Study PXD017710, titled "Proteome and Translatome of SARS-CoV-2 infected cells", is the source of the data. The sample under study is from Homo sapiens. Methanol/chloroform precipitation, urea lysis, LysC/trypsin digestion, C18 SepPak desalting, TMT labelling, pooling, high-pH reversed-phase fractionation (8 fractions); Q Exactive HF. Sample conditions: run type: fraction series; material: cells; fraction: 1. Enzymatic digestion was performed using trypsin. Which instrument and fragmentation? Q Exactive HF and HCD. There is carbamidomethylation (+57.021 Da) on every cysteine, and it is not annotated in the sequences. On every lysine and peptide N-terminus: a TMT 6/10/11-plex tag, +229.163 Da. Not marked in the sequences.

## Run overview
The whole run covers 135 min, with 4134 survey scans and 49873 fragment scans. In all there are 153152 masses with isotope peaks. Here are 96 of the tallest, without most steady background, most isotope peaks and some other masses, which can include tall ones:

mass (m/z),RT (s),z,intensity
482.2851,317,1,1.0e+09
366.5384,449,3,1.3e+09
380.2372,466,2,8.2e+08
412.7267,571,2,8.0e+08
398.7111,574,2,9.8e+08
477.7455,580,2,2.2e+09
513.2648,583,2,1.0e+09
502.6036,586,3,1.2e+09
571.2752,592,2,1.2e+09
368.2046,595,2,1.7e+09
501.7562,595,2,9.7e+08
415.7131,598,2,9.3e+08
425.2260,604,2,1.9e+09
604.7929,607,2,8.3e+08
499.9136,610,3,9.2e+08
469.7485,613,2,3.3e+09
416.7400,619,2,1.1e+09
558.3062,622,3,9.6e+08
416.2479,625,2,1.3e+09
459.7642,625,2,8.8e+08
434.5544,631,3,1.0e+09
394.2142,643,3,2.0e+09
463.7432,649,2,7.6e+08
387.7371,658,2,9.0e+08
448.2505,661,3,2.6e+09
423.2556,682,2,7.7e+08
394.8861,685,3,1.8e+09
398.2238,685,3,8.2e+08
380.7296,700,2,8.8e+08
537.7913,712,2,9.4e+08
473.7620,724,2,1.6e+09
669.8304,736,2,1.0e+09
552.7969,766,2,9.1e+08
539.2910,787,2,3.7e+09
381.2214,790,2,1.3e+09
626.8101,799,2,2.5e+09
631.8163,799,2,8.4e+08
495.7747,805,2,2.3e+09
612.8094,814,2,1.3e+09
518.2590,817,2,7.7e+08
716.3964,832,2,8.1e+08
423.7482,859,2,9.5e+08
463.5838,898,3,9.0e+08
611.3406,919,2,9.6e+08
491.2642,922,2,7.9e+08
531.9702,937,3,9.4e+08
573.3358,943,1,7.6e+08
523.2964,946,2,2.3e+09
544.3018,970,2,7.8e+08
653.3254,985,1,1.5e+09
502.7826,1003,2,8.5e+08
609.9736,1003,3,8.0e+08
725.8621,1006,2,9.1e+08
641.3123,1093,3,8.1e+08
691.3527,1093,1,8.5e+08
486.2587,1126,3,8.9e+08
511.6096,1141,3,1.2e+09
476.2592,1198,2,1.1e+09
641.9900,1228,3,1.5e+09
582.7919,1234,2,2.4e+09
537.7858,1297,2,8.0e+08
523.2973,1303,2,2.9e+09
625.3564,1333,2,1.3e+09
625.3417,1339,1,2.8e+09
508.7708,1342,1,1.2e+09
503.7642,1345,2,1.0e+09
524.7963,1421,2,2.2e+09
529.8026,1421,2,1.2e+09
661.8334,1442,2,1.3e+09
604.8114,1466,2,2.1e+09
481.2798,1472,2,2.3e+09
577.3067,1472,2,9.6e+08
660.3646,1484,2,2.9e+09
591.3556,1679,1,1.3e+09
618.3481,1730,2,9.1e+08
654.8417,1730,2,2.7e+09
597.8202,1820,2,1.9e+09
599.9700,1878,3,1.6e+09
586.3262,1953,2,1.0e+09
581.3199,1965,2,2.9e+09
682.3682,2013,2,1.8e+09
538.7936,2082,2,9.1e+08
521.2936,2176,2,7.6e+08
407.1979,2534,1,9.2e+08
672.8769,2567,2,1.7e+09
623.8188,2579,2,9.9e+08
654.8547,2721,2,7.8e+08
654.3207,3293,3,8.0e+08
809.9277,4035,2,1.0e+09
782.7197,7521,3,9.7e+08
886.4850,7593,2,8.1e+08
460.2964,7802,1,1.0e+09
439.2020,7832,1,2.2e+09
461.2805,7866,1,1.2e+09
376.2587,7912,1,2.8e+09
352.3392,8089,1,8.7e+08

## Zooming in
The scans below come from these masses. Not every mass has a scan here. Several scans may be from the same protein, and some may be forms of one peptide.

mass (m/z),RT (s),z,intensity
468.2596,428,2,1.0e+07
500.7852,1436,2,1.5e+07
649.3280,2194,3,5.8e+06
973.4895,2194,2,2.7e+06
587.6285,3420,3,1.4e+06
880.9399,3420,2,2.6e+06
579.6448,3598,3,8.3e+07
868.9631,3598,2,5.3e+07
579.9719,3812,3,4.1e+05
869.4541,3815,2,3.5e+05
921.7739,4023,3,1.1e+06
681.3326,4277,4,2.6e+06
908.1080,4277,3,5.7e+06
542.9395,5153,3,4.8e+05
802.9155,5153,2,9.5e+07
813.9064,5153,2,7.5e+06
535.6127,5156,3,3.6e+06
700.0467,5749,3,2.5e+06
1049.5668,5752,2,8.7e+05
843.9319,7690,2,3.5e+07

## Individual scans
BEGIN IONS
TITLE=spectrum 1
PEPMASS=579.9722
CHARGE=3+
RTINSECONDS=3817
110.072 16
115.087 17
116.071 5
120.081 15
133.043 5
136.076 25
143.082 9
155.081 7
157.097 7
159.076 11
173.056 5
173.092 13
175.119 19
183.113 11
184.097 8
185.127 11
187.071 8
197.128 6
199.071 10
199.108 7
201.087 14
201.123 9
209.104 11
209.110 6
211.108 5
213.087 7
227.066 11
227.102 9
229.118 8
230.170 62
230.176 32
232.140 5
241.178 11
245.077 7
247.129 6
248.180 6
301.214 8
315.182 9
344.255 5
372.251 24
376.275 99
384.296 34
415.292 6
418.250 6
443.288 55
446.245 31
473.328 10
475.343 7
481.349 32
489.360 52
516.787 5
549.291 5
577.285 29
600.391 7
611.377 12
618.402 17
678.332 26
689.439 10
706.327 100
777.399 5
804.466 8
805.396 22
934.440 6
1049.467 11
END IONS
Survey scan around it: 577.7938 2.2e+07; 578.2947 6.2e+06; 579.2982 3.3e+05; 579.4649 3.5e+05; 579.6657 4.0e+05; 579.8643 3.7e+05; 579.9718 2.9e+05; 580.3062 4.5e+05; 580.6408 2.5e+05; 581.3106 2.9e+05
Putative IDs:
  SEMEVQ(+0.98)DAELK, near certain, 99%
Protein: Proliferation-associated protein 2G4 (PA2G4, Q9UQ80)
Peak annotations:
230.170	tag ion
376.275	y1
418.250	a2
446.245	b2
489.360	y2
516.787	y7^2
549.291	a3
577.285	b3
600.391	y3-18
618.402	y3
678.332	a4
689.439	y4
706.327	b4
777.399	a5
804.466	y5
805.396	b5
934.440	b6
1049.467	b7

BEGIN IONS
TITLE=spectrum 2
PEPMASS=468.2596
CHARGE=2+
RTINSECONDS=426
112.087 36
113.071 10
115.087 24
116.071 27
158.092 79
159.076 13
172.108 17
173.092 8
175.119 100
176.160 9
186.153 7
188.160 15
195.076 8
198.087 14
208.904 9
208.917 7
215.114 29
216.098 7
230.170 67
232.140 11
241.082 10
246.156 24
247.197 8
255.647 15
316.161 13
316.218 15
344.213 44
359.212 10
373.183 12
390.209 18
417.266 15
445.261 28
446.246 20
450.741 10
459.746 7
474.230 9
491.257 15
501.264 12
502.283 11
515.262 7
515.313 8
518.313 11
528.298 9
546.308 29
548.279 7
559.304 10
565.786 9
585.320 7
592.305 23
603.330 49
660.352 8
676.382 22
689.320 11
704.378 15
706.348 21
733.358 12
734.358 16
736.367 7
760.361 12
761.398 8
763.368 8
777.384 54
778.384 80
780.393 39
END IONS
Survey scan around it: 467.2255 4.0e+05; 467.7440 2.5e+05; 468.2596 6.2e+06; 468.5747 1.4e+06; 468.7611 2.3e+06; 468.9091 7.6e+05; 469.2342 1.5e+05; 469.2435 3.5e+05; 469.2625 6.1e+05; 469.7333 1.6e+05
Putative IDs:
  NTTGTGR, near certain, 99%
Protein: Large ribosomal subunit protein eL37 (RPL37, P61927)
Peak annotations:
112.087	imm(R-17)
158.092	y1-17
159.076	int TG
175.119	y1
198.087	int GTG-18
215.114	y2-17
216.098	int GTG
230.170	tag ion
232.140	y2
316.161	y3-17
316.218	a1
344.213	b1
373.183	y4-17
390.209	y4
417.266	a2
445.261	b2
459.746	parent-17^2
474.230	y5-17
491.257	y5
518.313	a3
528.298	b3-18
546.308	b3
585.320	b4-18
592.305	y6
603.330	b4
676.382	a5
704.378	b5
761.398	b6

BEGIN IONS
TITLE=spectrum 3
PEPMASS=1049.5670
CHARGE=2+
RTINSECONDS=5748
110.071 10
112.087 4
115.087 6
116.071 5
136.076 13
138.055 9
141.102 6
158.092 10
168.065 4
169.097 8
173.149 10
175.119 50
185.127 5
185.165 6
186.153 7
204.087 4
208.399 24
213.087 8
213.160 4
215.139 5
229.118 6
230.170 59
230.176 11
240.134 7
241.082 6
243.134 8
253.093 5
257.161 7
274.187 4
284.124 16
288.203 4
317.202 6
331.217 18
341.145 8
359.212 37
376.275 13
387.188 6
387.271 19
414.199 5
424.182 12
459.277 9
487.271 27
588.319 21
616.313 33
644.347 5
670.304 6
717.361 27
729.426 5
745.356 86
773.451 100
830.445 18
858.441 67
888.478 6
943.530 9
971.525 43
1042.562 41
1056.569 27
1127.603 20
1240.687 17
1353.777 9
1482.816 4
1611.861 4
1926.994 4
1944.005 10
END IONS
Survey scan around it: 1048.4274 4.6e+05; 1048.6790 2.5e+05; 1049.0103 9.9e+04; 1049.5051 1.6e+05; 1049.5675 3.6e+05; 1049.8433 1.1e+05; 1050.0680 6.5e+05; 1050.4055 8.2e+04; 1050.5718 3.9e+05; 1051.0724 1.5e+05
Putative IDs:
  EQEELLAPADGTVELVR, near certain, 99%
Protein: Thymidine phosphorylase (TYMP, P19971)
Peak annotations:
112.087	imm(R-17)
141.102	int AP-28
158.092	y1-17
169.097	int AP
175.119	y1
185.127	int LA
185.165	int LV-28
213.160	int LV
215.139	int EL-28
229.118	int VE
230.170	tag ion
240.134	int APA
243.134	int EL
257.161	y2-17
274.187	y2
284.124	int PAD
331.217	a1
341.145	int PADG
359.212	b1
387.188	int GTVE
387.271	y3
459.277	a2
487.271	b2
588.319	a3
616.313	b3
717.361	a4
745.356	b4
773.451	y7
830.445	a5
858.441	b5
888.478	y8
943.530	a6
971.525	b6
1042.562	b7
1056.569	y10
1127.603	y11
1240.687	y12
1353.777	y13
1482.816	y14
1611.861	y15

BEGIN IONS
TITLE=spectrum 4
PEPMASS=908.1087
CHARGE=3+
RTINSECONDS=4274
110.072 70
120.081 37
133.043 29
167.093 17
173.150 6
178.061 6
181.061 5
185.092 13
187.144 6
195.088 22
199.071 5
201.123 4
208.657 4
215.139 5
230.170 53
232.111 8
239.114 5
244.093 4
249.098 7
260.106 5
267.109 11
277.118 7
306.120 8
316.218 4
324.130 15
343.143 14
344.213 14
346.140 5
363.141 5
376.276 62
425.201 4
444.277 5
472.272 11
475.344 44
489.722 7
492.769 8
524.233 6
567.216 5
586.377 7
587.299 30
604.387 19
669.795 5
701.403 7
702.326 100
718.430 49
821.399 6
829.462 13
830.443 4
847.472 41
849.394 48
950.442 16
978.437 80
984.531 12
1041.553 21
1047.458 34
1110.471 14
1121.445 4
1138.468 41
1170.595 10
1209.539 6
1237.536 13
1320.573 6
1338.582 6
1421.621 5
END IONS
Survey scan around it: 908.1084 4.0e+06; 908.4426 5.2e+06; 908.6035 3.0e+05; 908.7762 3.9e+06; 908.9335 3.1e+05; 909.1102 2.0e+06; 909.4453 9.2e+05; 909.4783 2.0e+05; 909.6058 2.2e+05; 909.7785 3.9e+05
Putative IDs:
  NQDDFECVTTLEGHENEVK, near certain, 99%
Protein: Probable cytosolic iron-sulfur protein assembly protein CIAO1 (CIAO1, O76071)
Peak annotations:
110.072	imm(H)
120.081	imm(F)
133.043	imm(C(cam))
167.093	int GH-28
187.144	int TL-28
195.088	int GH
201.123	int VT
215.139	int TL
230.170	tag ion
232.111	int CV-28
239.114	int HE-28
244.093	int QD
249.098	int HE-18
260.106	int CV
267.109	int HE
277.118	int FE
306.120	int EGH-18
316.218	a1
324.130	int EGH
344.213	b1
376.276	y1
444.277	a2
472.272	b2
475.344	y2
492.769	y6^2
586.377	y3-18
587.299	b3
604.387	y3
701.403	y4-17
702.326	b4
718.430	y4
821.399	a5
829.462	y5-18
830.443	y5-17
847.472	y5
849.394	b5
950.442	a6
978.437	b6
984.531	y6
1041.553	y7
1110.471	a7
1121.445	b7-17
1138.468	b7
1170.595	y8
1209.539	a8
1237.536	b8
1320.573	b9-18
1338.582	b9
1421.621	b10-18

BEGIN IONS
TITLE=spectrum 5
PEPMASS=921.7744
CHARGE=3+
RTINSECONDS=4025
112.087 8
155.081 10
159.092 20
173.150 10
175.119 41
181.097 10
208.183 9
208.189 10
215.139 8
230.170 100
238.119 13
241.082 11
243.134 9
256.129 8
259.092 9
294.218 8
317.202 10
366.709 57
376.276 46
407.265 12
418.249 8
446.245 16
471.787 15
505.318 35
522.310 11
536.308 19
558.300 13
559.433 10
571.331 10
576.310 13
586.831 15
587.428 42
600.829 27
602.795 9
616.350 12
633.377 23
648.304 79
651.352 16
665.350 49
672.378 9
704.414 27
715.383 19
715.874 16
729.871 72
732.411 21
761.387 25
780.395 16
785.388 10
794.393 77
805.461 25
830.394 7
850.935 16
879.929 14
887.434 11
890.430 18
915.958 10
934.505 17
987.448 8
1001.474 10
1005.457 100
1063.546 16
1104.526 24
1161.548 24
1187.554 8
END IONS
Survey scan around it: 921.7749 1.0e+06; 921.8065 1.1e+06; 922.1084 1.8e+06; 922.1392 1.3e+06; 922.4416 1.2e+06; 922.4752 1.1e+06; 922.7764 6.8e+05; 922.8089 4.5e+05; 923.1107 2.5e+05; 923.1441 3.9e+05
Putative IDs:
  SESDLEDVGPTAEWNGDGSGSLRR, very likely, 90%
Protein: Kinesin light chain 2 (KLC2, Q9H0B6)
Peak annotations:
112.087	imm(R-17)
159.092	imm(W)
175.119	y1
230.170	tag ion
238.119	int GPT-18
256.129	int GPT
317.202	b1
366.709	y7^2
418.249	a2
446.245	b2
571.331	y5-17
602.795	y11^2
648.304	b4
715.383	y7-17
732.411	y7
761.387	b5
830.394	y16^2
879.929	y17^2
887.434	y9-17
890.430	b6
987.448	b7-18
1001.474	y10-17
1005.457	b7
1104.526	b8
1161.548	b9
1187.554	y11-17

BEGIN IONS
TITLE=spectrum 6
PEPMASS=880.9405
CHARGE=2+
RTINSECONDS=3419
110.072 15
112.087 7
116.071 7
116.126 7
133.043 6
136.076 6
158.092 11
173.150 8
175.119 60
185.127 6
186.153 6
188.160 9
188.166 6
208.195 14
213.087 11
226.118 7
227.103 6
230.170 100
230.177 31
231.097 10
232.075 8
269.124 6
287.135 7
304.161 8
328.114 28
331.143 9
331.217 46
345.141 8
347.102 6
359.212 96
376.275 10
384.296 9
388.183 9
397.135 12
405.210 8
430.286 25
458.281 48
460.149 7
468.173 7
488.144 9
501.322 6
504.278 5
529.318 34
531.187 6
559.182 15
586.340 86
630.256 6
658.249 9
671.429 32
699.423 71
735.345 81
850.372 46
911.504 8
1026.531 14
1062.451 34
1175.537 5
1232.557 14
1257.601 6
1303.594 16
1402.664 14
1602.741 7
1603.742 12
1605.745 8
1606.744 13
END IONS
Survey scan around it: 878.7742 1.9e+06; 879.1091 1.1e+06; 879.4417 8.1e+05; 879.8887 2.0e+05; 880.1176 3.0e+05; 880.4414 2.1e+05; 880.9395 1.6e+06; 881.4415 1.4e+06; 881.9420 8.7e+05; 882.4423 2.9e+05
Putative IDs:
  EVAGLPDDCAVTER, near certain, 99%
Protein: Mevalonate kinase (MVK, Q03426)
Peak annotations:
112.087	imm(R-17)
133.043	imm(C(cam))
158.092	y1-17
175.119	y1
213.087	int PD
230.170	tag ion
231.097	int TE
232.075	int CA
287.135	y2-17
304.161	y2
328.114	int PDD
331.143	int CAV
331.217	a1
347.102	int DCA
359.212	b1
388.183	y3-17
405.210	y3
430.286	a2
458.281	b2
488.144	int PDDC
501.322	a3
504.278	y4
529.318	b3
559.182	int PDDCA
586.340	b4
658.249	int PDDCAV
671.429	a5
699.423	b5
735.345	y6
850.372	y7
911.504	b7
1026.531	b8
1062.451	y9
1175.537	y10
1232.557	y11
1257.601	b10
1303.594	y12
1402.664	y13

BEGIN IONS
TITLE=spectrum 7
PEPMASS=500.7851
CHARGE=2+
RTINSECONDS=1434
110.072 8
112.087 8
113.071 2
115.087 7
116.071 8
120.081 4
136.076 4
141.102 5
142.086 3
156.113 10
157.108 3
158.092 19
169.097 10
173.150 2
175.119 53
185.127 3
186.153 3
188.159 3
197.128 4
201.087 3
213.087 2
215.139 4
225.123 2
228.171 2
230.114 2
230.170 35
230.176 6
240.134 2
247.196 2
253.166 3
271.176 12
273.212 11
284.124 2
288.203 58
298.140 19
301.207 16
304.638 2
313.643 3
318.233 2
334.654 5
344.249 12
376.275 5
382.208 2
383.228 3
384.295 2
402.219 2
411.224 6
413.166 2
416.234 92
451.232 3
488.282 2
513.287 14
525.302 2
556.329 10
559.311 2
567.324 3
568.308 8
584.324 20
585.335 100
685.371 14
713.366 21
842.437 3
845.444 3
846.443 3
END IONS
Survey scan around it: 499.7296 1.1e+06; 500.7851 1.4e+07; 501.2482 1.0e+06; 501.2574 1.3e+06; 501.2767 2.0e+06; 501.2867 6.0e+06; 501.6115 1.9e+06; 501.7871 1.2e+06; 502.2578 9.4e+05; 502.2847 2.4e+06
Putative IDs:
  ADPAELR, near certain, 99%
Protein: Electrogenic aspartate/glutamate antiporter SLC25A13, mitochondrial (SLC25A13, Q9UJS0)
Peak annotations:
112.087	imm(R-17)
141.102	int PA-28
157.108	y1-18
158.092	y1-17
169.097	int PA
175.119	y1
201.087	int AE
213.087	int DP
230.170	tag ion
271.176	y2-17
273.212	a1
284.124	int DPA
288.203	y2
298.140	int PAE
301.207	b1
411.224	int PAEL
413.166	int DPAE
416.234	b2
488.282	y4
513.287	b3
556.329	a4
567.324	y5-18
568.308	y5-17
584.324	b4
585.335	y5
685.371	a5
713.366	b5

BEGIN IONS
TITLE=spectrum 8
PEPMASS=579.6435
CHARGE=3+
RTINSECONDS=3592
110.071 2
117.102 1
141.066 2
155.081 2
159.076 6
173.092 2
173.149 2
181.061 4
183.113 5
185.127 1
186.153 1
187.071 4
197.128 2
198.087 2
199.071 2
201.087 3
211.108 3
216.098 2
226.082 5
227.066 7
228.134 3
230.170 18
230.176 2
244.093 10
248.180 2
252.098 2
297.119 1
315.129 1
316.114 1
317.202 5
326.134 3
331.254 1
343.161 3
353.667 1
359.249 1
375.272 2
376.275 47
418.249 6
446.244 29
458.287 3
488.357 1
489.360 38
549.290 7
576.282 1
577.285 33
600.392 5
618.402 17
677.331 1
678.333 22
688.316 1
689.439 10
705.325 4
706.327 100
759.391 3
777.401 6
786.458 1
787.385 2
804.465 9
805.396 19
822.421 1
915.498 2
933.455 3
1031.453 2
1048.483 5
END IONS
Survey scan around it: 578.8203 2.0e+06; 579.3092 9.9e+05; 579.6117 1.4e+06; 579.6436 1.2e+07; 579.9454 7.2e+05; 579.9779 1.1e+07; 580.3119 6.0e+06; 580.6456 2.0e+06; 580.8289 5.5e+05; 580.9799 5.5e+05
Relative to scan 1, this peptide measures about 0.99 Da lighter. The peaks in common include scan 1's b3, b4, b5, y1, y2, y3, y4 and y5. Moved by the same mass: scan 1's b6 to 933.455, b7 to 1048.483.
Putative IDs:
  SEMEVQDAELK, near certain, 99%
Protein: Proliferation-associated protein 2G4 (PA2G4, Q9UQ80)
Peak annotations:
159.076	int DA-28
173.092	int AE-28
187.071	int DA
201.087	int AE
216.098	int QD-28
228.134	int VQ
230.170	tag ion
244.093	int QD
315.129	int QDA
316.114	int DAE
317.202	b1
343.161	int VQD
359.249	y1-17
376.275	y1
418.249	a2
446.244	b2
489.360	y2
549.290	a3
577.285	b3
600.392	y3-18
618.402	y3
678.333	a4
688.316	b4-18
689.439	y4
706.327	b4
777.401	a5
786.458	y5-18
787.385	b5-18
804.465	y5
805.396	b5
915.498	y6-17
933.455	b6
1031.453	b7-17
1048.483	b7

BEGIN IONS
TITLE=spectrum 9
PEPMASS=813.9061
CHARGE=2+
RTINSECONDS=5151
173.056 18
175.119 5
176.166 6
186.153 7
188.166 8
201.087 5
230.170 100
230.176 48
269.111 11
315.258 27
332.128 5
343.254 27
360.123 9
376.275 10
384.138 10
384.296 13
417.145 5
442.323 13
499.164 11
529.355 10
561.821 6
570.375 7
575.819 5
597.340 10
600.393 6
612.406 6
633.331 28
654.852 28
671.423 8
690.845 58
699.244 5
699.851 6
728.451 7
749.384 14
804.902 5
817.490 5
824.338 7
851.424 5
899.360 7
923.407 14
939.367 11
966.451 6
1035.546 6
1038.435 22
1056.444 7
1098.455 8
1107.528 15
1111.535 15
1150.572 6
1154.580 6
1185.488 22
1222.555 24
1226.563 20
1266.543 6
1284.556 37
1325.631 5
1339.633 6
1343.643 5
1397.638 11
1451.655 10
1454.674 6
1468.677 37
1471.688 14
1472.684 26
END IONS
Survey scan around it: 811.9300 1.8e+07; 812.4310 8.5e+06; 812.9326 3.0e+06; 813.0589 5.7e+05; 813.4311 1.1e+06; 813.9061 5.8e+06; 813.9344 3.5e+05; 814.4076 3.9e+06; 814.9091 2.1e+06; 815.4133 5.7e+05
Putative IDs:
  IVSAQSLAEDDVE, carrying a sodium ion in place of a proton (+21.982 Da) at an undetermined site, very likely, 90%
Protein: Mitochondrial import receptor subunit TOM20 homolog (TOMM20, Q15388)
Peak annotations:
230.170	tag ion
315.258	a1
343.254	b1
384.138	y3
442.323	b2
499.164	y4
529.355	b3
600.393	b4
699.244	y6
728.451	b5
804.902	parent-18^2
899.360	y8
1098.455	y10
1185.488	y11
1266.543	y12-18
1284.556	y12

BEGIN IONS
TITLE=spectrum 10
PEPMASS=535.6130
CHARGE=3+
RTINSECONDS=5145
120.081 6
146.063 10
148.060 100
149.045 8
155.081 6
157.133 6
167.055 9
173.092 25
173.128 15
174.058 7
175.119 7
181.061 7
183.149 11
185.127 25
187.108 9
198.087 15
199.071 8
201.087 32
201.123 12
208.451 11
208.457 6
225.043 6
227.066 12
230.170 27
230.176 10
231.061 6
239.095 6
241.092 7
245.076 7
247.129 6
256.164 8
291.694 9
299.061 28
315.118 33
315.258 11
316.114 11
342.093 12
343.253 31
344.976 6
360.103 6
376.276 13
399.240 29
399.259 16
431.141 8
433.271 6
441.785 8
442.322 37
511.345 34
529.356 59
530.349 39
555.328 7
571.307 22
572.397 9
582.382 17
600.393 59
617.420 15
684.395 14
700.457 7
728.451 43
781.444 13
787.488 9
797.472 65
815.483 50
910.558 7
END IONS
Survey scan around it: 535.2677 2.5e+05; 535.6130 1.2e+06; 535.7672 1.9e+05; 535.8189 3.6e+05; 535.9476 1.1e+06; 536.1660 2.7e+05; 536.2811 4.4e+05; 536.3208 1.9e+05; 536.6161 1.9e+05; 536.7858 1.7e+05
Relative to scan 9, the neutral mass is about 21.98 Da lighter. The peaks in common include that scan's b1, b2, b3, b4 and b5.
Putative IDs:
  IVSAQSLAEDDVE, near certain, 99%
Protein: Mitochondrial import receptor subunit TOM20 homolog (TOMM20, Q15388)
Peak annotations:
148.060	y1
157.133	int LA-28
173.092	int AE-28
173.128	int SL-28
185.127	int LA
187.108	int VS
201.087	int AE
201.123	int SL
227.066	int ED-18
230.170	tag ion
231.061	int DD
245.076	int ED
247.129	y2
315.258	a1
316.114	int AED
342.093	int EDD-18
343.253	b1
360.103	int EDD
431.141	int AEDD
442.322	b2
511.345	b3-18
529.356	b3
572.397	a4
582.382	b4-18
600.393	b4
700.457	a5
728.451	b5
787.488	a6
797.472	b6-18
815.483	b6
910.558	b7-18

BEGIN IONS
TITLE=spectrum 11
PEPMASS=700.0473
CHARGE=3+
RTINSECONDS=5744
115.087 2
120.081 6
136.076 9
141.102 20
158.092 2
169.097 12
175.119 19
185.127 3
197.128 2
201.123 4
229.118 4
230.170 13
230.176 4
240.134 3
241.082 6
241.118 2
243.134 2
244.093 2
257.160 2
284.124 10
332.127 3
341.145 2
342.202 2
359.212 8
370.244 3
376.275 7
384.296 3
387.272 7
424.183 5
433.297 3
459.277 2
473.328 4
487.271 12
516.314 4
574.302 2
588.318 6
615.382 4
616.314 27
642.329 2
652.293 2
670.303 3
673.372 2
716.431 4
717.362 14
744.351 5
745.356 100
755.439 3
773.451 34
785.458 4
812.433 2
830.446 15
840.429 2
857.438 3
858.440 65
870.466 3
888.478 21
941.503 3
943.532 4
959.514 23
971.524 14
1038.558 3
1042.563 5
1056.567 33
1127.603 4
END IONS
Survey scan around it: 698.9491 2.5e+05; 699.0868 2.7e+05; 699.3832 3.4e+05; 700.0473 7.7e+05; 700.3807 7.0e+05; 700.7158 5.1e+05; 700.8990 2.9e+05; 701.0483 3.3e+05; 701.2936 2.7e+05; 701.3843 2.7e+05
The same neutral mass as scan 3, in a different charge state and at about the same time. Recurring here: that scan's b6, b7, y1, y3, y7, y8, y10 and y11.
Putative IDs:
  EQEELLAPADGTVELVR, near certain, 99%
Protein: Thymidine phosphorylase (TYMP, P19971)
Peak annotations:
141.102	int AP-28
158.092	y1-17
169.097	int AP
175.119	y1
185.127	int LA
201.123	int TV
229.118	int VE
230.170	tag ion
240.134	int APA
243.134	int EL
244.093	int ADG
257.160	y2-17
284.124	int PAD
341.145	int PADG
342.202	int VEL
359.212	b1
370.244	y3-17
387.272	y3
459.277	a2
487.271	b2
516.314	y4
588.318	a3
615.382	y5
616.314	b3
716.431	y6
717.362	a4
745.356	b4
755.439	y7-18
773.451	y7
830.446	a5
840.429	b5-18
858.440	b5
870.466	y16^2
888.478	y8
941.503	y9-18
943.532	a6
959.514	y9
971.524	b6
1038.558	y10-18
1042.563	b7
1056.567	y10
1127.603	y11

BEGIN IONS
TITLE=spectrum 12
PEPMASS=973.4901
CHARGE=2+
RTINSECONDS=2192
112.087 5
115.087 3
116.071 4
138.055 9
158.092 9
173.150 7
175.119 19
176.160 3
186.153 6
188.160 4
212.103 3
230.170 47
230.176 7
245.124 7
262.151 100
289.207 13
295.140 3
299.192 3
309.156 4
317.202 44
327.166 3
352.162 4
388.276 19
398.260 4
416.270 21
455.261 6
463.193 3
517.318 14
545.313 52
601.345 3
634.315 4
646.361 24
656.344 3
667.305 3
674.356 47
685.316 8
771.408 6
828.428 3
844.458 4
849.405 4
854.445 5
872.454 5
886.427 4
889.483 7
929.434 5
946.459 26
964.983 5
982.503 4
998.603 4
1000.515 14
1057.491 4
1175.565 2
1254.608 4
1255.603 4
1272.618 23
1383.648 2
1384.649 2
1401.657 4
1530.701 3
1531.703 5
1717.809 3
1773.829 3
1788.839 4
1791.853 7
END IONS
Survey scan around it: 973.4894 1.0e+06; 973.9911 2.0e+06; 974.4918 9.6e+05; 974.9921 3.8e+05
Putative IDs:
  SVEEPTQPGGTGLSDSR, near certain, 99%
Protein: Kinesin light chain 2 (KLC2, Q9H0B6)
Peak annotations:
112.087	imm(R-17)
158.092	y1-17
175.119	y1
212.103	int PGG
230.170	tag ion
245.124	y2-17
262.151	y2
289.207	a1
309.156	int PTQ-18
317.202	b1
327.166	int PTQ
388.276	a2
398.260	b2-18
416.270	b2
517.318	a3
545.313	b3
634.315	y6
646.361	a4
656.344	b4-18
674.356	b4
771.408	b5
844.458	a6
849.405	y9
854.445	b6-18
872.454	b6
929.434	y10-17
946.459	y10
982.503	b7-18
1000.515	b7
1057.491	y11-17
1175.565	y12
1254.608	y13-18
1255.603	y13-18 isotope
1272.618	y13
1383.648	y14-18
1384.649	y14-18 isotope
1401.657	y14
1530.701	y15
1531.703	y15 isotope

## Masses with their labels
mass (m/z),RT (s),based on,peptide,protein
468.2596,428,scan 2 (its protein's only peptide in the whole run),NTTGTGR,RPL37 (rests on one peptide)
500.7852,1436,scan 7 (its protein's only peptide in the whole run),ADPAELR,SLC25A13 (rests on one peptide)
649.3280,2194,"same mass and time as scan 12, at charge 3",SVEEPTQPGGTGLSDSR,KLC2
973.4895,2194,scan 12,SVEEPTQPGGTGLSDSR,KLC2
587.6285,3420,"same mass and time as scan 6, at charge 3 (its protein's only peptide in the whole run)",EVAGLPDDCAVTER,MVK (rests on one peptide)
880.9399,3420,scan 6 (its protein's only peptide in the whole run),EVAGLPDDCAVTER,MVK (rests on one peptide)
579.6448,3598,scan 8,SEMEVQDAELK,PA2G4
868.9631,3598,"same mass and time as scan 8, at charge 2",SEMEVQDAELK,PA2G4
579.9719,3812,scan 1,SEMEVQ(+0.98)DAELK,PA2G4
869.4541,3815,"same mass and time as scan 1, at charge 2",SEMEVQ(+0.98)DAELK,PA2G4
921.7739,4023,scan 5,SESDLEDVGPTAEWNGDGSGSLRR,KLC2
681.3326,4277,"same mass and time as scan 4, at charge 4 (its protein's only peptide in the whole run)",NQDDFECVTTLEGHENEVK,CIAO1 (rests on one peptide)
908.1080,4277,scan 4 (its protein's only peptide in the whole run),NQDDFECVTTLEGHENEVK,CIAO1 (rests on one peptide)
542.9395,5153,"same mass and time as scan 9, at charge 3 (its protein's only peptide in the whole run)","IVSAQSLAEDDVE, carrying a sodium ion in place of a proton (+21.982 Da) at an undetermined site",TOMM20 (rests on one peptide)
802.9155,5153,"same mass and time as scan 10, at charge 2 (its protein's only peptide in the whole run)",IVSAQSLAEDDVE,TOMM20 (rests on one peptide)
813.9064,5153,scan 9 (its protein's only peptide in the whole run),IVSAQSLAEDDVE + a sodium ion in place of a proton (+21.982 Da) (site open),TOMM20 (rests on one peptide)
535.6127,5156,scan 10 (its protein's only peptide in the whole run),IVSAQSLAEDDVE,TOMM20 (rests on one peptide)
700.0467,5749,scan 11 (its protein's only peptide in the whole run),EQEELLAPADGTVELVR,TYMP (rests on one peptide)
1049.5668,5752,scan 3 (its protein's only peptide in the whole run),EQEELLAPADGTVELVR,TYMP (rests on one peptide)
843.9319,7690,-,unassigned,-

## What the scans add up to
- Scans 5 and 12: 2 peptides of Kinesin light chain 2 (KLC2, Q9H0B6). These scans cover residues 519-542 and 589-605 of its 622 residues.